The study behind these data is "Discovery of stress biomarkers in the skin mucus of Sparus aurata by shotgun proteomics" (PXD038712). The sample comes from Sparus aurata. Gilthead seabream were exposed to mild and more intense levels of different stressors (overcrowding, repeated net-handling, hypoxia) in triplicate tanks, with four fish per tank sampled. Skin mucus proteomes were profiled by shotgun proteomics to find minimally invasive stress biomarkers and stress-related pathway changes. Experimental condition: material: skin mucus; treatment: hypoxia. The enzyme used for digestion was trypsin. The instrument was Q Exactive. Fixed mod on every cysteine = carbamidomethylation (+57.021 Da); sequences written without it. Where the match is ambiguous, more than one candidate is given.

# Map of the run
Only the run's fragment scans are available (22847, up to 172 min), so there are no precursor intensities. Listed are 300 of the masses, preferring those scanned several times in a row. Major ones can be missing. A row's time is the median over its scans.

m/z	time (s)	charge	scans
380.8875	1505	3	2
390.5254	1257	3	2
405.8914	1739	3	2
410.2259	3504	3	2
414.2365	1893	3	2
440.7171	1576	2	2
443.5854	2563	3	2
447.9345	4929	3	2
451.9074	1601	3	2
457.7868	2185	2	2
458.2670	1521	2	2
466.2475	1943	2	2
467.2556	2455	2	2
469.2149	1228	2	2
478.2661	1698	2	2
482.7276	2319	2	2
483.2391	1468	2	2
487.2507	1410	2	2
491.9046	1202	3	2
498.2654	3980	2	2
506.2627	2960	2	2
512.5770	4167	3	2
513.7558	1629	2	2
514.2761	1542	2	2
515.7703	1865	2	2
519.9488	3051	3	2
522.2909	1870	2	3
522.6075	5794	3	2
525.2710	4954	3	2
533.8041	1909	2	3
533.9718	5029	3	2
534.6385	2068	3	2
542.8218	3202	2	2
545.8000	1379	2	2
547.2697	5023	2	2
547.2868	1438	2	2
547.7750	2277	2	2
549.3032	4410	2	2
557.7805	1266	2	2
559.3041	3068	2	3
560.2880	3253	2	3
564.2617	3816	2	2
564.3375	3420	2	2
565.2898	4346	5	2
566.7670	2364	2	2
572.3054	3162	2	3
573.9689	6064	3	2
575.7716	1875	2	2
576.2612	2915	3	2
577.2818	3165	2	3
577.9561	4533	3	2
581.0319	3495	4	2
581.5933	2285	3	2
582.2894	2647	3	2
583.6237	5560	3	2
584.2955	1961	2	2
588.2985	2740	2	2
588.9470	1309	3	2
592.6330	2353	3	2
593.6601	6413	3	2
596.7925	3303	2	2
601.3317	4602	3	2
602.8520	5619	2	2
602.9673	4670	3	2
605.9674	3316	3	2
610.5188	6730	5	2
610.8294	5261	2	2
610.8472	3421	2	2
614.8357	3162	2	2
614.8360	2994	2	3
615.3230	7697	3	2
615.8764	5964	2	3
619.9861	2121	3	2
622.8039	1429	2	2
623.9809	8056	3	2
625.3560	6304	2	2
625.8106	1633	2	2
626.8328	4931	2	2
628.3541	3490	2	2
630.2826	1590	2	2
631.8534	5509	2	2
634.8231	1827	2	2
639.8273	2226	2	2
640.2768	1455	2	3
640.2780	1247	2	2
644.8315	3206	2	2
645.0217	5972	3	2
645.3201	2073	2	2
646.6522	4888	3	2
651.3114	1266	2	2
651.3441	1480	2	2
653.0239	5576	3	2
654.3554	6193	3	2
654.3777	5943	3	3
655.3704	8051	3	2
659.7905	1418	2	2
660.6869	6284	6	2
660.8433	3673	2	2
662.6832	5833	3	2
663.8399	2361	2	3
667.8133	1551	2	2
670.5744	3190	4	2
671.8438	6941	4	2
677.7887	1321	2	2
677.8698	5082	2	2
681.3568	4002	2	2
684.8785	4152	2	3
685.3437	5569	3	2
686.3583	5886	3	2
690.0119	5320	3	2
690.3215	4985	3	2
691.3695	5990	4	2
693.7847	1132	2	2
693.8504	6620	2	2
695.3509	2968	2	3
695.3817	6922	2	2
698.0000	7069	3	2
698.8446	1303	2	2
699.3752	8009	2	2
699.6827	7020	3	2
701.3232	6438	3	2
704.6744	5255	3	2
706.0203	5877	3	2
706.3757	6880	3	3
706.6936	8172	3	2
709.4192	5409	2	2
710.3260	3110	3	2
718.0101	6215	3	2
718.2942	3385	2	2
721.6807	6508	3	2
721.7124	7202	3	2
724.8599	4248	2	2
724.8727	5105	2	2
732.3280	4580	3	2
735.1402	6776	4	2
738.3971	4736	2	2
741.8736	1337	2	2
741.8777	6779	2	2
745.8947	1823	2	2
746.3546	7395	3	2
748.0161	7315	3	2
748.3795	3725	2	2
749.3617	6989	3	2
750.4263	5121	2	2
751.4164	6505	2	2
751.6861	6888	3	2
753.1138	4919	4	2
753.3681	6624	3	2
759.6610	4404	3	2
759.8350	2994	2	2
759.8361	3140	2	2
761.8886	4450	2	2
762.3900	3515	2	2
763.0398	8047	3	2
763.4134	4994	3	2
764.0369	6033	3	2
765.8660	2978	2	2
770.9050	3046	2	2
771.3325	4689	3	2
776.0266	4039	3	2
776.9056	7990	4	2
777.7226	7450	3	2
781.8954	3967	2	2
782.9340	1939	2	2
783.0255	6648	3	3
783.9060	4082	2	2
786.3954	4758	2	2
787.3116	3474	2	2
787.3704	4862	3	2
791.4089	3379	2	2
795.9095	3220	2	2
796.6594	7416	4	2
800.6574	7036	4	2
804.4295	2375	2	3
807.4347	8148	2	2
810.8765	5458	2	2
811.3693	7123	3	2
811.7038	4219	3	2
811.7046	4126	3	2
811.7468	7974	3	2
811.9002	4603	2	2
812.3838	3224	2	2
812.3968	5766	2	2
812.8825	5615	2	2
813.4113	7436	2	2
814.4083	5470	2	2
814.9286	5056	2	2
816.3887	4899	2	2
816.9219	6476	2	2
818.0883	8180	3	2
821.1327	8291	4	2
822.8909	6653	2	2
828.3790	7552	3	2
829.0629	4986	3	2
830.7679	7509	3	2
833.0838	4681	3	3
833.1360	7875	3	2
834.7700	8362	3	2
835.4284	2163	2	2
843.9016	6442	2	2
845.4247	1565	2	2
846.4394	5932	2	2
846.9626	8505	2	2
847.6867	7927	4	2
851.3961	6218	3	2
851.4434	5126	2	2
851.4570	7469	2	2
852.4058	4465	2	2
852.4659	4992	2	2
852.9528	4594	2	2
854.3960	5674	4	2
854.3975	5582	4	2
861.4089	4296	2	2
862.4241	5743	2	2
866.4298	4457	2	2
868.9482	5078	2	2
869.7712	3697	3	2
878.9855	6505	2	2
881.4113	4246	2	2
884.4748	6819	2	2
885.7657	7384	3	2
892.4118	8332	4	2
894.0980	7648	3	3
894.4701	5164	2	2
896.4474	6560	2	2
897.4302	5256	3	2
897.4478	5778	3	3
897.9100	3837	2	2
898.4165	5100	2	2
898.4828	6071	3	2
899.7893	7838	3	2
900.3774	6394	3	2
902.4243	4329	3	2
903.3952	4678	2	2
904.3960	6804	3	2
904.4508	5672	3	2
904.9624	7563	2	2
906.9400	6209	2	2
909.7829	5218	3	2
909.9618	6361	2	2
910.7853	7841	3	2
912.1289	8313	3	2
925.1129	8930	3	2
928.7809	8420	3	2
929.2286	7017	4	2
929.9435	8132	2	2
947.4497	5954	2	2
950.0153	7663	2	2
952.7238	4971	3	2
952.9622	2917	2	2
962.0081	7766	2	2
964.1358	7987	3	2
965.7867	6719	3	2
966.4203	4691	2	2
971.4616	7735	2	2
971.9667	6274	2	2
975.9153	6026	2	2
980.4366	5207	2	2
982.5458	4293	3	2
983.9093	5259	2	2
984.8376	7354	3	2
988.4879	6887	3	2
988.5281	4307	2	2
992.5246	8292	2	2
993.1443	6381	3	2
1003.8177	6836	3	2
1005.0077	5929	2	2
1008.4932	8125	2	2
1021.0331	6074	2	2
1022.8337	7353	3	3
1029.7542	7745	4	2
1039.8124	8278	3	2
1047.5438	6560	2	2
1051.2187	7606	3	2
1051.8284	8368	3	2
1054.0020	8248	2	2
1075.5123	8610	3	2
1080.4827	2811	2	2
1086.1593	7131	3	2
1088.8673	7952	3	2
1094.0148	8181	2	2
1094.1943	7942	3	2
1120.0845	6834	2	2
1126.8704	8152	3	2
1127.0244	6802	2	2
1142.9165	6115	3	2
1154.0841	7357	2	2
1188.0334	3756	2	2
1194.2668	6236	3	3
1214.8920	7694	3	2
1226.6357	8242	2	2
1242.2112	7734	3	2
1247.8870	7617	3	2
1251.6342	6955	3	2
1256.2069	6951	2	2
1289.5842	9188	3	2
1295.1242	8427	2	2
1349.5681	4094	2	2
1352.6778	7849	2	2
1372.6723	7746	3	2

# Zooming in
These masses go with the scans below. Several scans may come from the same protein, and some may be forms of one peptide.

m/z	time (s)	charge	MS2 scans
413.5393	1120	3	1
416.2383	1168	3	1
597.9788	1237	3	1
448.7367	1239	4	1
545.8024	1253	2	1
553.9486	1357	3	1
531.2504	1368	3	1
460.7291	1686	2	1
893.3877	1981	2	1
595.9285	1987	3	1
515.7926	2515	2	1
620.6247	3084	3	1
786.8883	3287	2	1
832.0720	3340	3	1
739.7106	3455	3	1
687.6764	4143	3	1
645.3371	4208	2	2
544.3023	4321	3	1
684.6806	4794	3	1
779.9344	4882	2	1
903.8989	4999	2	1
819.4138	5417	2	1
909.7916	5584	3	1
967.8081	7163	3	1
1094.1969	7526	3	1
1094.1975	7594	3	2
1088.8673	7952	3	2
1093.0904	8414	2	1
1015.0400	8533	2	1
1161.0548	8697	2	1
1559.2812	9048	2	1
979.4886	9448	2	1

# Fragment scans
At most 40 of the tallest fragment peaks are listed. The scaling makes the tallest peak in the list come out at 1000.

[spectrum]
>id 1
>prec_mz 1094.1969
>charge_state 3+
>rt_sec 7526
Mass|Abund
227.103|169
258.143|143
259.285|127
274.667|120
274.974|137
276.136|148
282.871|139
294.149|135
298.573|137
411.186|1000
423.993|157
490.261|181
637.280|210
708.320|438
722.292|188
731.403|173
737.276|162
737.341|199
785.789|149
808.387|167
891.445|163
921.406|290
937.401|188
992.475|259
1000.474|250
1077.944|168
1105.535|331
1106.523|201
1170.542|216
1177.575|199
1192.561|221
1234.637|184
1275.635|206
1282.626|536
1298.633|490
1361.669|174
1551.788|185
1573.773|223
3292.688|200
Candidate: KYTAPAVCFM[Oxidation]IPPTDPEAVAIADNMASQQK
Assignment confidence: low
Runners-up: KYTAPAVCFMIPPTDPEAVAIADNM[Oxidation]ASQQK [very low]
The doubt is over which residue is modified.
Protein: Periplakin (PPL, A0A671V0I1), if the peptide is right
Labelled peaks for the leading candidate:
- int. PPTD, 411.19
- b11, 1298.63
- y10, 1105.54
- y8, 921.41
- int. PPTDPE, 637.28
- y12, 1275.64
- y4, 490.26
- b7, 731.40
- b8, 891.45
- y2-NH3, 258.14

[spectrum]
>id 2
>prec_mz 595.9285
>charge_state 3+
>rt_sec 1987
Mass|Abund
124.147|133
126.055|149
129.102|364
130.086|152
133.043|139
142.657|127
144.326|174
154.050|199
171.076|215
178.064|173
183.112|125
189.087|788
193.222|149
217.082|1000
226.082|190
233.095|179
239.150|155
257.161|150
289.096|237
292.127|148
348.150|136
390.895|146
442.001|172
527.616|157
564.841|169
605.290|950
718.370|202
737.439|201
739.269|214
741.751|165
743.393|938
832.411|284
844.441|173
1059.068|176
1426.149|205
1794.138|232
Candidate: SECQSFSQNISNEQK
Assignment confidence: fairly high
Protein: Periplakin (PPL, A0A671V0I1)
Labelled peaks:
- b2, 217.08
- y5, 605.29
- a2, 189.09
- y1-H2O, 129.10
- y7, 832.41
- b6, 739.27
- y6, 718.37
- y1-NH3, 130.09
- y2-H2O, 257.16
- immonium C(cam), 133.04

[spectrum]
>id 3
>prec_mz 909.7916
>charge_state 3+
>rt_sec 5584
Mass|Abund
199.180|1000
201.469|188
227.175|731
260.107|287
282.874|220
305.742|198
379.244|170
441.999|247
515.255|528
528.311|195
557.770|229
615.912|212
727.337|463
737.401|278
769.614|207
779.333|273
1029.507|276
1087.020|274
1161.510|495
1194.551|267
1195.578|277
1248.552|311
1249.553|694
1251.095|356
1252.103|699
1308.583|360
Candidate: LILSEDFSSVRPGETQQLPDNPER
Assignment confidence: low
Protein: a variant or close relative of Tripartite motif containing 35-12 (A0A671XAA2), if the peptide is right
Labelled peaks:
- a2, 199.18
- b2, 227.18
- y4, 515.26
- y6, 727.34
- y22^2, 1251.10
- y21^2, 1194.55

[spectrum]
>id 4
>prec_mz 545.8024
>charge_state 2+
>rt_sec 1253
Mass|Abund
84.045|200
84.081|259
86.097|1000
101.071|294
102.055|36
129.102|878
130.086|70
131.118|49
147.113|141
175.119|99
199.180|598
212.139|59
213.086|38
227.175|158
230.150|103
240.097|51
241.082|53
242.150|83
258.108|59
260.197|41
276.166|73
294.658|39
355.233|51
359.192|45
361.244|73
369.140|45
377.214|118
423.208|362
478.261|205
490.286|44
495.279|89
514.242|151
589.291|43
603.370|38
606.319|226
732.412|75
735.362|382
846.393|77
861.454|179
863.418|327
Candidate: TKEEIETLK
Assignment confidence: high
Protein: Periplakin (PPL, A0A671V0I1)
Labelled peaks:
- immonium L/I, 86.10
- y1-H2O, 129.10
- immonium K-NH3, 84.08
- immonium E-H2O, 84.05
- y7, 861.45
- y1, 147.11
- b2, 230.15
- y8^2, 495.28
- y6, 732.41
- y3, 361.24
- y1-NH3, 130.09
- b2-H2O, 212.14
- b3, 359.19
- y4, 490.29
- y2, 260.20
- y5, 603.37
- immonium E, 102.06

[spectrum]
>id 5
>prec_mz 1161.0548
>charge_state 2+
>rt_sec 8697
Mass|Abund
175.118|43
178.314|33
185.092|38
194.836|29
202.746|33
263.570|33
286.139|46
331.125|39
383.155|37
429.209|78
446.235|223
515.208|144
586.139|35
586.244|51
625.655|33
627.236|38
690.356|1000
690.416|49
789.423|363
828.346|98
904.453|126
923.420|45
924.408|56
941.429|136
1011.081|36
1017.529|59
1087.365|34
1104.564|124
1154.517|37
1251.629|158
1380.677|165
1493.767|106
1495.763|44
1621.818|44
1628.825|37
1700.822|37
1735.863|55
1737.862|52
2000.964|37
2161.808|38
Candidate: [Acetyl]-AATDGGANQLEFSLDVPFPSSR
Assignment confidence: high
Protein: L antigen family member 3 (lage3, A0A671VVH8)
Labelled peaks:
- y6, 690.36
- y7, 789.42
- y4, 446.24
- y12, 1380.68
- y11, 1251.63
- b6, 515.21
- b10, 941.43
- y8, 904.45
- y10, 1104.56
- y13, 1493.77
- b9, 828.35
- y4-NH3, 429.21
- y9, 1017.53
- b10-NH3, 924.41
- y15, 1735.86
- b7, 586.24
- b3, 286.14
- b10-H2O, 923.42
- y14, 1621.82
- y1, 175.12
- int. TDGG, 331.13
- b2, 185.09
- b4-H2O, 383.16

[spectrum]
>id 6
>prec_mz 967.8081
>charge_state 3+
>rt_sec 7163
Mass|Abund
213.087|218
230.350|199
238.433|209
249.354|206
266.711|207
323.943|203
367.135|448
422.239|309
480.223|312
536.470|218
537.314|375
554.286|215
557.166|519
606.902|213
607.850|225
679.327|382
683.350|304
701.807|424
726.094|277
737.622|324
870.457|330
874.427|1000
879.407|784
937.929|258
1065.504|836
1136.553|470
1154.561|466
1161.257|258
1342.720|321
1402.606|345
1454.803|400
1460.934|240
Candidate: EKPDLNDQTLPPLNNFSVAECQLMK
Assignment confidence: low
Protein: non-specific serine/threonine protein kinase (LOC115594431, A0A671TRU6), if the peptide is right
Labelled peaks:
- y15^2, 874.43
- y9, 1065.50
- y7, 879.41
- b10-H2O, 1136.55
- b10, 1154.56
- y5, 679.33
- int. PPLN, 422.24
- int. PPLNNF, 683.35

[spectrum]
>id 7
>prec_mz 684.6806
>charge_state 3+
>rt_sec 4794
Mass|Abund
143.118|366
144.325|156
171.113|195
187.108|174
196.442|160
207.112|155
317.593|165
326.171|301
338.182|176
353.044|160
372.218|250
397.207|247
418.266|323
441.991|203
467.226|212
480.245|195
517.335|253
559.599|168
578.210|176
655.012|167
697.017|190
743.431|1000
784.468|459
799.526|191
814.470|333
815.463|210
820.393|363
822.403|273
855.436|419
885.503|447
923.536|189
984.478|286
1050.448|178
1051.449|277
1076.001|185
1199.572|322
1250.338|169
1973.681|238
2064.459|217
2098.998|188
Candidate: ASSSSGGGVSFGSVAAPEVATVK
Assignment confidence: low
Protein: Keratin, type II cytoskeletal 8-like (LOC115583920, A0A671XHD7) (or a close relative), if the peptide is right
Labelled peaks:
- y7, 743.43
- y9, 885.50
- y8, 814.47
- y4, 418.27
- int. PEV, 326.17
- y5, 517.34
- y7^2, 372.22
- int. APEV, 397.21
- b13-H2O, 1050.45
Probable co-eluting peptide: GISQEQLFEYR (2+, m/z 685.34): b2 171.11, y2 338.18, y3 467.23, y6 855.44, y7 984.48, y9 1199.57

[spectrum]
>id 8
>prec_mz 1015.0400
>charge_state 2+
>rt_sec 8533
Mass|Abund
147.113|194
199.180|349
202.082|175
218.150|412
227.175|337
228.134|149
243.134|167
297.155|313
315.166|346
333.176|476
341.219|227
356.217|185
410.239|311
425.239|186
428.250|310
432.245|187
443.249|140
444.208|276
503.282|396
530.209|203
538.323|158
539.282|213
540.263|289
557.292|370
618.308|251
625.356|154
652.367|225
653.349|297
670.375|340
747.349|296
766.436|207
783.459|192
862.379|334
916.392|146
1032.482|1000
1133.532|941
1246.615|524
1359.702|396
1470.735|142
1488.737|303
Candidate: ILNSLELLTGLDEDAVDAK
Assignment confidence: high
Protein: Periplakin (PPL, A0A671V0I1)
Labelled peaks:
- y10, 1032.48
- y11, 1133.53
- y12, 1246.62
- y3, 333.18
- y2, 218.15
- y13, 1359.70
- y5, 503.28
- a2, 199.18
- y3-H2O, 315.17
- b6, 670.38
- b2, 227.18
- y8, 862.38
- b4-H2O, 410.24
- b4, 428.25
- y14, 1488.74
- b6-NH3, 653.35
- y7, 747.35
- int. NSLE, 444.21
- y6, 618.31
- b3, 341.22
- b6-H2O, 652.37
- b7-NH3, 766.44
- y1, 147.11
- b7, 783.46
- y4, 432.25
- int. LEL, 356.22
- int. NS, 202.08
- int. LE, 243.13
- int. LN, 228.13
- y14-H2O, 1470.74
- int. SLEL, 443.25

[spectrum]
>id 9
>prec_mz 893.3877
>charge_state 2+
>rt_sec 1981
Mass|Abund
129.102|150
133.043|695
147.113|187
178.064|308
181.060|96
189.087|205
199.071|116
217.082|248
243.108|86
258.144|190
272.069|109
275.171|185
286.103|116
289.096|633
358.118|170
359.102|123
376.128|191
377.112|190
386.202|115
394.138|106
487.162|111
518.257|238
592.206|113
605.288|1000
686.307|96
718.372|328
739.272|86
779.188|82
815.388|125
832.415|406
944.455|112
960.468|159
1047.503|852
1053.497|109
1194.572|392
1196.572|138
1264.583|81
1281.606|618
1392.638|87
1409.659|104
The same neutral mass as scan 2, in a different charge state and at about the same time. The peaks in common include that scan's b2, b6, y5, y6 and y7.
Candidate: SECQSFSQNISNEQK
Assignment confidence: high
Protein: Periplakin (PPL, A0A671V0I1)
Labelled peaks:
- y5, 605.29
- y9, 1047.50
- immonium C(cam), 133.04
- int. CQ, 289.10
- y11, 1281.61
- y7, 832.42
- y10, 1194.57
- y6, 718.37
- b2, 217.08
- y4, 518.26
- a2, 189.09
- int. CQS, 376.13
- y2-NH3, 258.14
- b3, 377.11
- y1, 147.11
- y2, 275.17
- int. CQS-H2O, 358.12
- y8, 960.47
- y1-H2O, 129.10
- y7-NH3, 815.39
- b3-H2O, 359.10
- b2-H2O, 199.07
- y3-H2O, 386.20
- b5, 592.21
- b4-H2O, 487.16
- y12, 1409.66
- y12-NH3, 1392.64
- int. QN, 243.11
- b6, 739.27
- y11-NH3, 1264.58

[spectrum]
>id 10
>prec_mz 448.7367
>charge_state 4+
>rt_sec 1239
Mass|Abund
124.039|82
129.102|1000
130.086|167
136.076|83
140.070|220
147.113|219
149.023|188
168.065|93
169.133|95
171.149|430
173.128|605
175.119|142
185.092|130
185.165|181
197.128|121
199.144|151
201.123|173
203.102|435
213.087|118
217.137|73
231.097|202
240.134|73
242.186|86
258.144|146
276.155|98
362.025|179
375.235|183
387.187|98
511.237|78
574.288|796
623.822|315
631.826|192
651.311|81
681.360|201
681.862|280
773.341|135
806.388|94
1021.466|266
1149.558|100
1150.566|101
Candidate: TETVVIKTEEKEEEK
Assignment confidence: high
Protein: Keratin, type II cytoskeletal 8-like (LOC115583920, A0A671XHD7) (or a close relative)
Labelled peaks:
- y1-H2O, 129.10
- y3^2, 203.10
- y11^2+i, 681.86
- y8, 1021.47
- y1, 147.11
- b2, 231.10
- y11^2, 681.36
- y10^2, 631.83
- y1-NH3, 130.09
- y2-H2O, 258.14
- b2-H2O, 213.09
- y9+i, 1150.57
- y9, 1149.56
- y3-H2O, 387.19
- y2, 276.16
- y8^2, 511.24

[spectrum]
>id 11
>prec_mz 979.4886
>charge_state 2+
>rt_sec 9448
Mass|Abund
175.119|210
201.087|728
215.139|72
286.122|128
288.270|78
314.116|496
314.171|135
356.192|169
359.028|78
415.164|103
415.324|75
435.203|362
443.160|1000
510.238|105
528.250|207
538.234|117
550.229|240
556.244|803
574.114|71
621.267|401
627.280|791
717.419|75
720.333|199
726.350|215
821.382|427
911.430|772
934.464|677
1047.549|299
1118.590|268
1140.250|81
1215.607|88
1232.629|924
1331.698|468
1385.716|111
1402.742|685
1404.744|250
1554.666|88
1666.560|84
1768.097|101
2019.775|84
Candidate: [Gln->pyro-Glu]-QMAEIAVNAILTVADMER
Assignment confidence: high
Protein: T-complex protein 1 subunit epsilon (CCT5, A0A671XH78)
Labelled peaks:
- b4, 443.16
- y11, 1232.63
- b5, 556.24
- b6, 627.28
- b9, 911.43
- int. AE, 201.09
- y13, 1402.74
- y8, 934.46
- b3, 314.12
- y12, 1331.70
- y7, 821.38
- y5, 621.27
- y3, 435.20
- y9, 1047.55
- y10, 1118.59
- y4, 550.23
- b7, 726.35
- y1, 175.12
- a5, 528.25
- y6, 720.33
- int. AVNA, 356.19
- int. AEI, 314.17
- a3, 286.12
- b5-H2O, 538.23
- y13-NH3, 1385.72
- a4, 415.16
- y11-NH3, 1215.61
- int. LT, 215.14

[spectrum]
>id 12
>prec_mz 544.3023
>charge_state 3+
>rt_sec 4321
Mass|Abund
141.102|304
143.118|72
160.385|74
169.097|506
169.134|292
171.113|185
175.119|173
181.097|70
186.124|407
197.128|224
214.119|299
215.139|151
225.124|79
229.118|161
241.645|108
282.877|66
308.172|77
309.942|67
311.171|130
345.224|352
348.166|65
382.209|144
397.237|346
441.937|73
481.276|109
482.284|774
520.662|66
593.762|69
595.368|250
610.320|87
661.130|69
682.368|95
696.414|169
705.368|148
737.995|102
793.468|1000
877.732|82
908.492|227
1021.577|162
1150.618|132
Candidate: APVNVEIDPTIHGIR
Assignment confidence: high
Protein: Keratin, type II cytoskeletal 8-like (LOC115583920, A0A671XHD7) (or a close relative)
Labelled peaks:
- y7, 793.47
- y4, 482.28
- b2, 169.10
- int. VN-CO, 186.12
- y3, 345.22
- y7^2, 397.24
- a2, 141.10
- int. VN, 214.12
- int. PV-CO, 169.13
- y5, 595.37
- y8, 908.49
- int. PV, 197.13
- int. GI, 171.11
- y1, 175.12
- y6, 696.41
- y9, 1021.58
- int. VE, 229.12
- int. TI, 215.14
- b4, 382.21
- y10, 1150.62
- int. PVN, 311.17
- b5, 481.28
- y4^2, 241.65
- y12^2, 682.37
- b6, 610.32
- int. IHG, 308.17
- int. GI-CO, 143.12

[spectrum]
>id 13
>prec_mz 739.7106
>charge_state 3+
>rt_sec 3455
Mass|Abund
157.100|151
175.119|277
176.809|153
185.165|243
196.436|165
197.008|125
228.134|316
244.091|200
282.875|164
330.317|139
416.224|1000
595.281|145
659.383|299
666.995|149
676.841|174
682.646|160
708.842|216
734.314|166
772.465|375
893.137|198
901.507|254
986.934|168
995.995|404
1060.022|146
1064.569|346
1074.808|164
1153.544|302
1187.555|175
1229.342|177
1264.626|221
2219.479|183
Candidate: VQVERDPEAEYEIENLKR
Assignment confidence: fairly high
Protein: Periplakin (PPL, A0A671V0I1)
Labelled peaks:
- y6, 772.47
- y8, 1064.57
- b2, 228.13
- b10, 1153.54
- y5, 659.38
- y1, 175.12
- y7, 901.51

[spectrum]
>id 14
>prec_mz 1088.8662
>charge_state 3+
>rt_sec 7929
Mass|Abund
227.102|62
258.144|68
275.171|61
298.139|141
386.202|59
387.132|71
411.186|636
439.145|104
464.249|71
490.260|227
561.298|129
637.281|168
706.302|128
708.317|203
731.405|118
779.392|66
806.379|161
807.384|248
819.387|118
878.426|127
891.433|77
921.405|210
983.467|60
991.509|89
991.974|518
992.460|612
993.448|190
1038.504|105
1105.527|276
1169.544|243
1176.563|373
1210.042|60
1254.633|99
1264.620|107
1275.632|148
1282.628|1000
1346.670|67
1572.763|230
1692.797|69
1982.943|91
Candidate: KYTAPAVCFMIPPTDPEAVAIADNMASQQK
Assignment confidence: high
Protein: Periplakin (PPL, A0A671V0I1)
Labelled peaks:
- b11, 1282.63
- int. PPTD, 411.19
- y19^2, 991.97
- y11, 1176.56
- y10, 1105.53
- b10, 1169.54
- y15, 1572.76
- y4, 490.26
- y8, 921.41
- int. PPTDPE, 637.28
- y7, 806.38
- y12, 1275.63
- int. PEA, 298.14
- b5, 561.30
- int. PAVCFM, 706.30
- b7, 731.41
- b11-H2O, 1264.62
- b9, 1038.50
- int. CFM, 439.15
- a11, 1254.63
- y19, 1982.94
- b8, 891.43
- b4, 464.25
- b15, 1692.80
- y2-NH3, 258.14
- y13, 1346.67
- int. PE, 227.10
- y2, 275.17
- y19-NH3^2, 983.47
- y3-NH3, 386.20

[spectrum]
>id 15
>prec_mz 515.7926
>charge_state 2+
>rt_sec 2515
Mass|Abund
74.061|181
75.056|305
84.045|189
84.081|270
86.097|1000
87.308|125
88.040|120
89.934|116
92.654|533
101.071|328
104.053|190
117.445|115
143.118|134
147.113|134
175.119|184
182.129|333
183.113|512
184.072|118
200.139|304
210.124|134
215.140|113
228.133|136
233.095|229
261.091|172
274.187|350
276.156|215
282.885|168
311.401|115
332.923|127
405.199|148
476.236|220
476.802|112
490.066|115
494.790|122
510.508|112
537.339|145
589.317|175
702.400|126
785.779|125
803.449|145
Candidate: QVTLLAEEK
Assignment confidence: high
Protein: Periplakin (PPL, A0A671V0I1)
Labelled peaks:
- immonium L/I, 86.10
- a1, 101.07
- a2, 200.14
- immonium K-NH3, 84.08
- y4, 476.24
- y2, 276.16
- immonium E-H2O, 84.05
- immonium T, 74.06
- y5, 589.32
- y3, 405.20
- b5-H2O, 537.34
- y7, 803.45
- b2, 228.13
- b2-H2O, 210.12
- y1, 147.11
- y6, 702.40

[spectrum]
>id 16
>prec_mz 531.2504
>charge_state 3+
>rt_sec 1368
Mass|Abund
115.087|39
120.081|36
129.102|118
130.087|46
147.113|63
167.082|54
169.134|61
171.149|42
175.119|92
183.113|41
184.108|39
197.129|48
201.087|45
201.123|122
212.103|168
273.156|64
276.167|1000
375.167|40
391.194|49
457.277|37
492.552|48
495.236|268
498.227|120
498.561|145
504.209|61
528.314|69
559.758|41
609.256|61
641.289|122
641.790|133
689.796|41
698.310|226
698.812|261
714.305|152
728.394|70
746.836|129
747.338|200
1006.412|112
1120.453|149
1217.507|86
Candidate: VPNYEPRETDDTR
Assignment confidence: high
Protein: Periplakin (PPL, A0A671V0I1)
Labelled peaks:
- y2, 276.17
- y8^2, 495.24
- y11^2+i, 698.81
- y11^2, 698.31
- y12^2+i, 747.34
- int. PN, 212.10
- int. PRETDD, 714.31
- y12^3+i, 498.56
- y10^2+i, 641.79
- y12^2, 746.84
- y10^2, 641.29
- y12^3, 498.23
- y1, 175.12
- a2, 169.13
- int. PNYE, 504.21
- y3, 391.19
- b2, 197.13
- y9^2, 559.76
- y11-NH3^2, 689.80
- int. PNY, 375.17
- int. PN-CO, 184.11

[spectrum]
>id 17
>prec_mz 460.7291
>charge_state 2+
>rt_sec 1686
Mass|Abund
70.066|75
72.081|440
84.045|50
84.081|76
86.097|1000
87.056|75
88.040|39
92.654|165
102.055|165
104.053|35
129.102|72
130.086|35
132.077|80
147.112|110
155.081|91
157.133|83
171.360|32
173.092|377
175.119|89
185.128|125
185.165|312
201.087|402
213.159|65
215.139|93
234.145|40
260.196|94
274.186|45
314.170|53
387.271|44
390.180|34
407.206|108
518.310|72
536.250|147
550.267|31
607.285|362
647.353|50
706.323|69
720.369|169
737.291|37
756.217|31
Candidate: AEIAEMTR
Assignment confidence: high
Protein: Keratin, type II cytoskeletal 8-like (LOC115583920, A0A671XHD7) (or a close relative)
Labelled peaks:
- immonium L/I, 86.10
- b2, 201.09
- a2, 173.09
- y5, 607.29
- y6, 720.37
- immonium E, 102.06
- y4, 536.25
- int. IA, 185.13
- y3, 407.21
- y1, 175.12
- int. IA-CO, 157.13
- b3, 314.17
- immonium E-H2O, 84.05
- immonium M, 104.05
- y3-NH3, 390.18

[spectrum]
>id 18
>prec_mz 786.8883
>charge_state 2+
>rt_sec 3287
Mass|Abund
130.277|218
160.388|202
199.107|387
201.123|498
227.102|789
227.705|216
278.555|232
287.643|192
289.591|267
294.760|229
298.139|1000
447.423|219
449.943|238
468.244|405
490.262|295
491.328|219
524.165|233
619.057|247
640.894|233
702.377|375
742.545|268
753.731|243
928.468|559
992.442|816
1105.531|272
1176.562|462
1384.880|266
Relative to scan 14, this peptide measures about 1691.81 Da lighter. The peaks in common include scan 14's y4, y10 and y11.
Candidate: PEAVAIADNMASQQK
Assignment confidence: fairly high
Protein: Periplakin (PPL, A0A671V0I1)
Labelled peaks:
- b3, 298.14
- y9, 992.44
- b2, 227.10
- y11, 1176.56
- b5, 468.24
- a2, 199.11
- y4, 490.26
- y10, 1105.53

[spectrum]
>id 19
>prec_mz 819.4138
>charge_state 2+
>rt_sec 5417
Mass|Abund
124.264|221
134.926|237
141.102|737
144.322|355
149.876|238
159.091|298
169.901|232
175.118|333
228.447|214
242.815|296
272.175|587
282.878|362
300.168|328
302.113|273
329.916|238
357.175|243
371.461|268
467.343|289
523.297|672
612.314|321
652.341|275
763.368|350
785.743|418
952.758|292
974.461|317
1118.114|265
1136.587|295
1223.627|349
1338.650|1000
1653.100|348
Candidate: IWDSEELLEGYKR
Assignment confidence: high
Protein: Asparagine--tRNA ligase, cytoplasmic (NARS1, A0A671V3Q9)
Labelled peaks:
- y11, 1338.65
- y4, 523.30
- a2, 272.18
- y10, 1223.63
- y1, 175.12
- b2, 300.17
- y10^2, 612.31
- immonium W, 159.09
- y9, 1136.59
- y5, 652.34
- int. WD, 302.11

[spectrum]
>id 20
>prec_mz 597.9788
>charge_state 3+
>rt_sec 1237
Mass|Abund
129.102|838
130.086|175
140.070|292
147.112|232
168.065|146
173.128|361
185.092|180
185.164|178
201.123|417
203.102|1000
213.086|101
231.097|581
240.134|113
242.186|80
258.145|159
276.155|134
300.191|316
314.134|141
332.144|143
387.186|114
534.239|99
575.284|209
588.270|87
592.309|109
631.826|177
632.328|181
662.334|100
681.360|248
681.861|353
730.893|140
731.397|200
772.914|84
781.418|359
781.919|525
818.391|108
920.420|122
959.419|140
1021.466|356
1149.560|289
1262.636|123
The same neutral mass as scan 10, at another charge and at about the same time. Shared peaks include that scan's b2, y1, y2, y3^2, y8, y9, y10^2 and y11^2.
Candidate: TETVVIKTEEKEEEK
Assignment confidence: high
Protein: Keratin, type II cytoskeletal 8-like (LOC115583920, A0A671XHD7) (or a close relative)
Labelled peaks:
- y3^2, 203.10
- y1-H2O, 129.10
- b2, 231.10
- y13^2+i, 781.92
- int. TV, 201.12
- int. TV-CO, 173.13
- y13^2, 781.42
- y8, 1021.47
- y11^2+i, 681.86
- int. TVV, 300.19
- y9, 1149.56
- y11^2, 681.36
- y1, 147.11
- y9^2, 575.28
- y12^2+i, 731.40
- y10^2+i, 632.33
- y10^2, 631.83
- y1-NH3, 130.09
- y2-H2O, 258.15
- b3, 332.14
- b3-H2O, 314.13
- y12^2, 730.89
- y2, 276.16
- y10, 1262.64
- y7, 920.42
- y3-H2O, 387.19
- b2-H2O, 213.09
- y5, 662.33
- y4, 534.24
- int. IK, 242.19

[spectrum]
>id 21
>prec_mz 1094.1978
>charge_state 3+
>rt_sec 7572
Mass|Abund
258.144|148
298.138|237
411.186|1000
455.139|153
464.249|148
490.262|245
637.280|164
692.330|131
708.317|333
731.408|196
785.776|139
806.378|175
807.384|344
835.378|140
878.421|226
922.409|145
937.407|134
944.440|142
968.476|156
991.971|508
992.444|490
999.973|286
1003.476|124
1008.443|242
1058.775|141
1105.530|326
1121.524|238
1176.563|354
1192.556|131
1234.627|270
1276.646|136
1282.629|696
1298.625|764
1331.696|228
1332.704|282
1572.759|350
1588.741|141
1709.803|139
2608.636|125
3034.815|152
Against scan 14, the neutral mass is about 15.99 Da heavier. Recurring here: scan 14's b4, b7, y4, y7, y10, y11, y15 and y19^2. Shifted by that mass: scan 14's b11 to 1298.63.
Candidate: KYTAPAVCFM[Oxidation]IPPTDPEAVAIADNMASQQK
Assignment confidence: fairly high
Protein: Periplakin (PPL, A0A671V0I1)
Labelled peaks:
- int. PPTD, 411.19
- b11, 1298.63
- y19^2, 991.97
- y9, 992.44
- y11, 1176.56
- y15, 1572.76
- y10, 1105.53
- b11-CH4SO, 1234.63
- y4, 490.26
- int. PEA, 298.14
- b7, 731.41
- y7, 806.38
- int. PPTDPE, 637.28
- int. CFM[Oxidation], 455.14
- b4, 464.25
- y2-NH3, 258.14
- y6, 692.33
- b18^2, 1003.48

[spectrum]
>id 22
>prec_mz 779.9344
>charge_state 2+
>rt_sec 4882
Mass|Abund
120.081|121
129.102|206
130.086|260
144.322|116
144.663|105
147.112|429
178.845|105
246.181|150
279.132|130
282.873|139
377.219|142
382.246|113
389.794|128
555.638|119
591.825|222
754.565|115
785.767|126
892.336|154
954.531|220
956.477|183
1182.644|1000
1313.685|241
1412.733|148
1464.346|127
Candidate: LINRLQSEIDMVK
Assignment confidence: fairly high
Protein: Keratin, type II cytoskeletal 8-like (LOC115583920, A0A671XHD7) (or a close relative)
Labelled peaks:
- b10, 1182.64
- y1, 147.11
- y1-NH3, 130.09
- b11, 1313.69
- b10^2, 591.83
- b8, 954.53
- y1-H2O, 129.10
- y2, 246.18
- y3, 377.22

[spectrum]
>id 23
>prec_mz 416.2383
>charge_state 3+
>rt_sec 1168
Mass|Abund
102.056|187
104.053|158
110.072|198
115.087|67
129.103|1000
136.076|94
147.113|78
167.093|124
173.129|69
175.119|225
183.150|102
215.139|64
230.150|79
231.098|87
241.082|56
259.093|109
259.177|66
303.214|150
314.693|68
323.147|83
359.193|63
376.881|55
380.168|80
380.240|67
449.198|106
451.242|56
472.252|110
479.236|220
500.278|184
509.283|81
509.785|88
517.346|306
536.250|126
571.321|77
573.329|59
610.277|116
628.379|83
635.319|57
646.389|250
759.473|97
Compared with scan 4, this peptide measures about 156.10 Da heavier. Shared peaks include scan 4's b2 and b3. Moved by the same mass, divided by the ion's charge: that scan's y1 to 303.21 (y2 here), y3 to 517.35 (y4 here), y4 to 646.39 (y5 here), y5 to 759.47 (y6 here), y8^2 to 573.33 (y9^2 here).
Candidate: TKEEIETLKR
Assignment confidence: high
Protein: Periplakin (PPL, A0A671V0I1)
Labelled peaks:
- y4, 517.35
- y5, 646.39
- y1, 175.12
- immonium E, 102.06
- y8-H2O^2, 500.28
- y2, 303.21
- y6, 759.47
- y8^2+i, 509.79
- y5-H2O, 628.38
- y8^2, 509.28
- b2, 230.15
- y5-H2O^2, 314.69
- y6^2, 380.24
- y4^2, 259.18
- b3, 359.19
- y9^2, 573.33

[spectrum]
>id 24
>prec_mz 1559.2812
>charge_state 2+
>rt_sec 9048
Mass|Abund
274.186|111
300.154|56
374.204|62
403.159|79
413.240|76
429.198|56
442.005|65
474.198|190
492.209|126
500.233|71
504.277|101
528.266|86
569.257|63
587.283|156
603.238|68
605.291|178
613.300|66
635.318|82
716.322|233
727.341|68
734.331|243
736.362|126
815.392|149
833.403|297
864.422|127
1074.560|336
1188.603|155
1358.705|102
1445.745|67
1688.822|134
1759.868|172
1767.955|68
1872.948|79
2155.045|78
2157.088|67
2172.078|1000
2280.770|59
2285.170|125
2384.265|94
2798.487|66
Candidate: SFADALEVIPMALAENSGLNPIQTMTEVR
Assignment confidence: high
Protein: T-complex protein 1 subunit epsilon (CCT5, A0A671XH78)
Labelled peaks:
- y20, 2172.08
- y9, 1074.56
- b8, 833.40
- b7, 734.33
- b7-H2O, 716.32
- b5-H2O, 474.20
- b6, 605.29
- b17, 1759.87
- b6-H2O, 587.28
- y10, 1188.60
- b8-H2O, 815.39
- y15, 1688.82
- y7, 864.42
- b5, 492.21
- y6, 736.36
- y21, 2285.17
- y2, 274.19
- b13, 1358.71
- y4, 504.28
- y5, 635.32
- b4-H2O, 403.16
- y17, 1872.95
- y20-NH3, 2155.05
- int. ALEV, 413.24
- y13, 1445.75
- int. PMALAE, 613.30
- int. DALE, 429.20
- int. DAL, 300.15

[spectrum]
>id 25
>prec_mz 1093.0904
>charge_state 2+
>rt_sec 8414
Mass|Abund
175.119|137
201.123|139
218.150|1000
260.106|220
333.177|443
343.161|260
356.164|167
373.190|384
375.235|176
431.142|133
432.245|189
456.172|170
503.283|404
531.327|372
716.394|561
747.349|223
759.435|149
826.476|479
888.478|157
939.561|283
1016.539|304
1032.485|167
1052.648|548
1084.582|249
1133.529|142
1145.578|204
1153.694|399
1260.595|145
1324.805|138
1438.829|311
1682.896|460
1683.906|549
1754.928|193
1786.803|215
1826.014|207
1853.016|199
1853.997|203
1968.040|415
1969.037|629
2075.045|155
Compared with scan 8, this peptide measures about 156.10 Da heavier. Recurring here: scan 8's y2, y3, y4, y5, y7, y10 and y11. Shifted by that mass: that scan's b6 to 826.48 (b7 here), b7 to 939.56 (b8 here).
Candidate: RILNSLELLTGLDEDAVDAK
Assignment confidence: fairly high
Protein: Periplakin (PPL, A0A671V0I1)
Labelled peaks:
- y2, 218.15
- b18+i, 1969.04
- b15+i, 1683.91
- b9, 1052.65
- b7, 826.48
- b15, 1682.90
- y3, 333.18
- b18, 1968.04
- y5, 503.28
- b10, 1153.69
- b13, 1438.83
- b8, 939.56
- precursor-NH3^2, 1084.58
- y7, 747.35
- b17, 1853.02
- y4, 432.25
- y10, 1032.49
- y11, 1133.53
- y2-NH3, 201.12
- int. DEDA, 431.14

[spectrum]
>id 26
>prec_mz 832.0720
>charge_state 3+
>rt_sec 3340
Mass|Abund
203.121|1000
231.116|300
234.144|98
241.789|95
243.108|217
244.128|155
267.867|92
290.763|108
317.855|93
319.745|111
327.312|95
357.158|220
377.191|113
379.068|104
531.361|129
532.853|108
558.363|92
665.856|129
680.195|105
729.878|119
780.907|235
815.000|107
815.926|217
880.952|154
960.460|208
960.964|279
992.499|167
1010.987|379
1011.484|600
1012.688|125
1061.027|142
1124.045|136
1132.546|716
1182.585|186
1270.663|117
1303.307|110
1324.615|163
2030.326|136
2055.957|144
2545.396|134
Candidate: MVGSVTCEATQGSQTPVSETLRR
Assignment confidence: fairly high
Protein: a variant or close relative of Ig-like domain-containing protein (A0A671TI55)
Labelled peaks:
- a2, 203.12
- y21^2, 1132.55
- y18^2+i, 1011.48
- y18^2, 1010.99
- b2, 231.12
- y17^2+i, 960.96
- b4-H2O, 357.16
- y15^2, 815.93
- y17^2, 960.46
- int. VGS, 244.13
- y12^2, 665.86
- y13^2, 729.88

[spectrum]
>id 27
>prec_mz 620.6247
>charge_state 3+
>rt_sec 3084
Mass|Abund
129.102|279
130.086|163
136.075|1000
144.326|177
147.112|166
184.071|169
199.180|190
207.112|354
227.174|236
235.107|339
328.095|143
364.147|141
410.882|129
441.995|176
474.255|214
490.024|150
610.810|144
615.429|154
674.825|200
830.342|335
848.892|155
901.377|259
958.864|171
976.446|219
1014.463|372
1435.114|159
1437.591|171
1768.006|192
Candidate: YAEMQQSVGRYGDDLK
Assignment confidence: fairly high
Protein: Keratin, type II cytoskeletal 8-like (LOC115583920, A0A671XHD7) (or a close relative)
Labelled peaks:
- immonium Y, 136.08
- a2, 207.11
- b2, 235.11
- y1-H2O, 129.10
- y12-NH3^2, 674.83
- y1, 147.11
- y1-NH3, 130.09
- y15^2, 848.89
- y11-NH3^2, 610.81
- b3, 364.15

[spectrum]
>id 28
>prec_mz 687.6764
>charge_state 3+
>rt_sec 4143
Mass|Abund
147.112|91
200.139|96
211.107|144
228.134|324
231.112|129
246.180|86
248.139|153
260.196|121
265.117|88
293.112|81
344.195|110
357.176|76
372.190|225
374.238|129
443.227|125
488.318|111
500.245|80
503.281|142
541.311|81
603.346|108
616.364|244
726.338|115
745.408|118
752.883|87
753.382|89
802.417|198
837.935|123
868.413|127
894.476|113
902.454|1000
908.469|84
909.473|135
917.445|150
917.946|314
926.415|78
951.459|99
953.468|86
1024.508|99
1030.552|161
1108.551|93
Against scan 13, the neutral mass is about 156.10 Da lighter. The peaks in common include that scan's b2. Shifted by that mass: scan 13's y5 to 503.28 (y4 here), y6 to 616.36 (y5 here), y7 to 745.41 (y6 here), y8 to 908.47 (y7 here).
Candidate: VQVERDPEAEYEIENLK
Assignment confidence: high
Protein: Periplakin (PPL, A0A671V0I1)
Labelled peaks:
- b2, 228.13
- y15^2+i, 917.95
- y5, 616.36
- y15^2, 917.45
- b2-NH3, 211.11
- y4, 503.28
- y3, 374.24
- y2, 260.20
- y6, 745.41
- b9, 1024.51
- a2, 200.14
- y9, 1108.55
- y1, 147.11
- b8, 953.47
- y7, 908.47
- int. VERD, 500.25
- int. QVE, 357.18
Probable co-eluting peptide: QFLAVASTSQKPSDDVLTR (3+, m/z 688.36): y4 488.32, y5 603.35, y8 902.45, y9 1030.55

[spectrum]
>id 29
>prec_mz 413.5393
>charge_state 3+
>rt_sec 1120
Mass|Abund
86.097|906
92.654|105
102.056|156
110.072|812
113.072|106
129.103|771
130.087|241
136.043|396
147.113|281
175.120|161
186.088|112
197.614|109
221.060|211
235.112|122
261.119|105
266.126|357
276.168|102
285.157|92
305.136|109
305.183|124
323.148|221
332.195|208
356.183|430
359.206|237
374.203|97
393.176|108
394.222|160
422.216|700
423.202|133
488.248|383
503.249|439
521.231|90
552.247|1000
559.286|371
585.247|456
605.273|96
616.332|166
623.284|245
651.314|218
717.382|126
Candidate: SSKAEIAEM[Oxidation]TR
Assignment confidence: high
Protein: Keratin, type II cytoskeletal 8-like (LOC115583920, A0A671XHD7) (or a close relative)
Labelled peaks:
- y4, 552.25
- immonium L/I, 86.10
- b5, 503.25
- y4-CH4SO, 488.25
- y5-CH4SO, 559.29
- y5, 623.28
- y3-CH4SO, 359.21
- b6, 616.33
- y1, 175.12
- immonium E, 102.06
- y3, 423.20
- y2, 276.17
- b4, 374.20
- y5-H2O, 605.27
- b3-H2O, 285.16

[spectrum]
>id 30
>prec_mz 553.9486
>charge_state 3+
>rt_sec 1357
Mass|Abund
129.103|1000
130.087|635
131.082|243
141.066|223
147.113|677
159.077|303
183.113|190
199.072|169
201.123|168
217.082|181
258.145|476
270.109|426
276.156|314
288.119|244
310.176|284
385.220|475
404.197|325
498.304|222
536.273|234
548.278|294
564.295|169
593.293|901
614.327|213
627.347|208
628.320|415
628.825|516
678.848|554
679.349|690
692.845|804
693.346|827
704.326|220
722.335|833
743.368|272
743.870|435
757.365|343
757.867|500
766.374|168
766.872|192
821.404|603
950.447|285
Candidate: RLDLEGERSAQEEK
Assignment confidence: high
Protein: Periplakin (PPL, A0A671V0I1)
Labelled peaks:
- y1-H2O, 129.10
- b12^2+i, 693.35
- b12^2, 692.85
- y1, 147.11
- y1-NH3, 130.09
- b11^2+i, 628.83
- b13^2+i, 757.87
- y2-H2O, 258.15
- b3, 385.22
- y13-H2O^2+i, 743.87
- b11^2, 628.32
- b13^2, 757.37
- y2, 276.16
- precursor-NH3^3, 548.28
- y13-H2O^2, 743.37
- b4, 498.30
- b5, 627.35
- b10^2, 564.30
Probable co-eluting peptide: ASEVEGPEYK (2+, m/z 554.76): b2 159.08, b3 288.12, y2 310.18, y4 536.27, y5 593.29, y6 722.34, y7 821.40, y8 950.45

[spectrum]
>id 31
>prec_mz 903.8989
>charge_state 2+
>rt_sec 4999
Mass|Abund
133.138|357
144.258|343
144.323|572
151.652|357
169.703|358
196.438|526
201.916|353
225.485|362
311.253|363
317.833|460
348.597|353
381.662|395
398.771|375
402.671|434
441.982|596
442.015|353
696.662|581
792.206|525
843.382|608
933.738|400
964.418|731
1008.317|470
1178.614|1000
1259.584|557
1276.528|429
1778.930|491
Candidate: [Acetyl]-ASRLEEDLCCPVCR
Assignment confidence: low
Protein: a variant or close relative of Tripartite motif containing 35-12 (A0A671XAA2), if the peptide is right
Labelled peaks:
- y7, 964.42
- b7, 843.38
- b10, 1276.53

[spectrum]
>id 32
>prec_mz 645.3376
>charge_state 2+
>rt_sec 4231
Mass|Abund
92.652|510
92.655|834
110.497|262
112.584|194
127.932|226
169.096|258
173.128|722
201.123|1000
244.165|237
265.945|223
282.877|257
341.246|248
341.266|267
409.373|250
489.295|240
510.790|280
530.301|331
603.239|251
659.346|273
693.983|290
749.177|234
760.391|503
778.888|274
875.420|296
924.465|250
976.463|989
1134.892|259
Candidate: SLITDTEQNLR
Assignment confidence: high
Protein: Periplakin (PPL, A0A671V0I1)
Labelled peaks:
- b2, 201.12
- y8, 976.46
- a2, 173.13
- y6, 760.39
- y4, 530.30
- y7, 875.42
- y5, 659.35

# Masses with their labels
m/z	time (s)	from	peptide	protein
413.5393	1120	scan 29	SSKAEIAEM[Oxidation]TR	Keratin, type II cytoskeletal 8-like (A0A671XHD7) (or a close relative)
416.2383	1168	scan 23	TKEEIETLKR	PPL
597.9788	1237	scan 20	TETVVIKTEEKEEEK	Keratin, type II cytoskeletal 8-like (A0A671XHD7) (or a close relative)
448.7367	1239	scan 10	TETVVIKTEEKEEEK	Keratin, type II cytoskeletal 8-like (A0A671XHD7) (or a close relative)
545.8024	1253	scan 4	TKEEIETLK	PPL
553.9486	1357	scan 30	RLDLEGERSAQEEK	PPL
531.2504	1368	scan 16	VPNYEPRETDDTR	PPL
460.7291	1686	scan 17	AEIAEMTR	Keratin, type II cytoskeletal 8-like (A0A671XHD7) (or a close relative)
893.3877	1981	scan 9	SECQSFSQNISNEQK	PPL
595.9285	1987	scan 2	SECQSFSQNISNEQK	PPL
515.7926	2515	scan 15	QVTLLAEEK	PPL
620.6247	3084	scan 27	YAEMQQSVGRYGDDLK	Keratin, type II cytoskeletal 8-like (A0A671XHD7) (or a close relative)
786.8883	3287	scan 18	PEAVAIADNMASQQK	PPL
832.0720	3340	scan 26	MVGSVTCEATQGSQTPVSETLRR	a variant or close relative of Ig-like domain-containing protein (A0A671TI55)
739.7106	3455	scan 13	VQVERDPEAEYEIENLKR	PPL
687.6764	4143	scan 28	VQVERDPEAEYEIENLK	PPL
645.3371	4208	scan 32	SLITDTEQNLR	PPL
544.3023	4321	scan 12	APVNVEIDPTIHGIR	Keratin, type II cytoskeletal 8-like (A0A671XHD7) (or a close relative)
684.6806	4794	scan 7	ASSSSGGGVSFGSVAAPEVATVK (uncertain)	Keratin, type II cytoskeletal 8-like (A0A671XHD7) (or a close relative), if the peptide is right
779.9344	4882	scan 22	LINRLQSEIDMVK	Keratin, type II cytoskeletal 8-like (A0A671XHD7) (or a close relative)
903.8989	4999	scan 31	[Acetyl]-ASRLEEDLCCPVCR (uncertain)	a variant or close relative of Tripartite motif containing 35-12 (A0A671XAA2), if the peptide is right
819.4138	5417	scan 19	IWDSEELLEGYKR	NARS1
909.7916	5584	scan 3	LILSEDFSSVRPGETQQLPDNPER (uncertain)	a variant or close relative of Tripartite motif containing 35-12 (A0A671XAA2), if the peptide is right
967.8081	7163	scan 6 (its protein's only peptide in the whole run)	EKPDLNDQTLPPLNNFSVAECQLMK (uncertain)	non-specific serine/threonine protein kinase (A0A671TRU6), if the peptide is right (rests on one peptide)
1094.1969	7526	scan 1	KYTAPAVCFM[Oxidation]IPPTDPEAVAIADNMASQQK (only a guess)	PPL, if the peptide is right
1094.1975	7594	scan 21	KYTAPAVCFM[Oxidation]IPPTDPEAVAIADNMASQQK	PPL
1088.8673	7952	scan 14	KYTAPAVCFMIPPTDPEAVAIADNMASQQK	PPL
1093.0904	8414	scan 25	RILNSLELLTGLDEDAVDAK	PPL
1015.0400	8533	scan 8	ILNSLELLTGLDEDAVDAK	PPL
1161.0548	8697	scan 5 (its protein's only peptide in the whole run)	[Acetyl]-AATDGGANQLEFSLDVPFPSSR	lage3 (rests on one peptide)
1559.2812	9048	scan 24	SFADALEVIPMALAENSGLNPIQTMTEVR	CCT5
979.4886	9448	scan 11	[Gln->pyro-Glu]-QMAEIAVNAILTVADMER	CCT5

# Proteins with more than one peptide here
- Scans 2, 4, 8, 9, 13, 14, 15, 16, 18, 21, 23, 25, 28, 30 and 32: 13 peptides of Periplakin (PPL, A0A671V0I1). These scans cover residues 70-89, 438-467, 667-677, 749-761, 1038-1046, 1305-1314, 1323-1336, 1367-1381 and 1506-1523 of its 1758 residues. Scan 1 may belong here too.
- Scans 10, 12, 17, 20, 22, 27 and 29: 6 peptides of Keratin, type II cytoskeletal 8-like (LOC115583920, A0A671XHD7). These scans cover residues 143-157, 355-394 and 539-553 of its 613 residues. Scan 7 may belong here too.
- Scans 11 and 24: 2 peptides of T-complex protein 1 subunit epsilon (CCT5, A0A671XH78). These scans cover residues 184-201 and 450-478 of its 541 residues.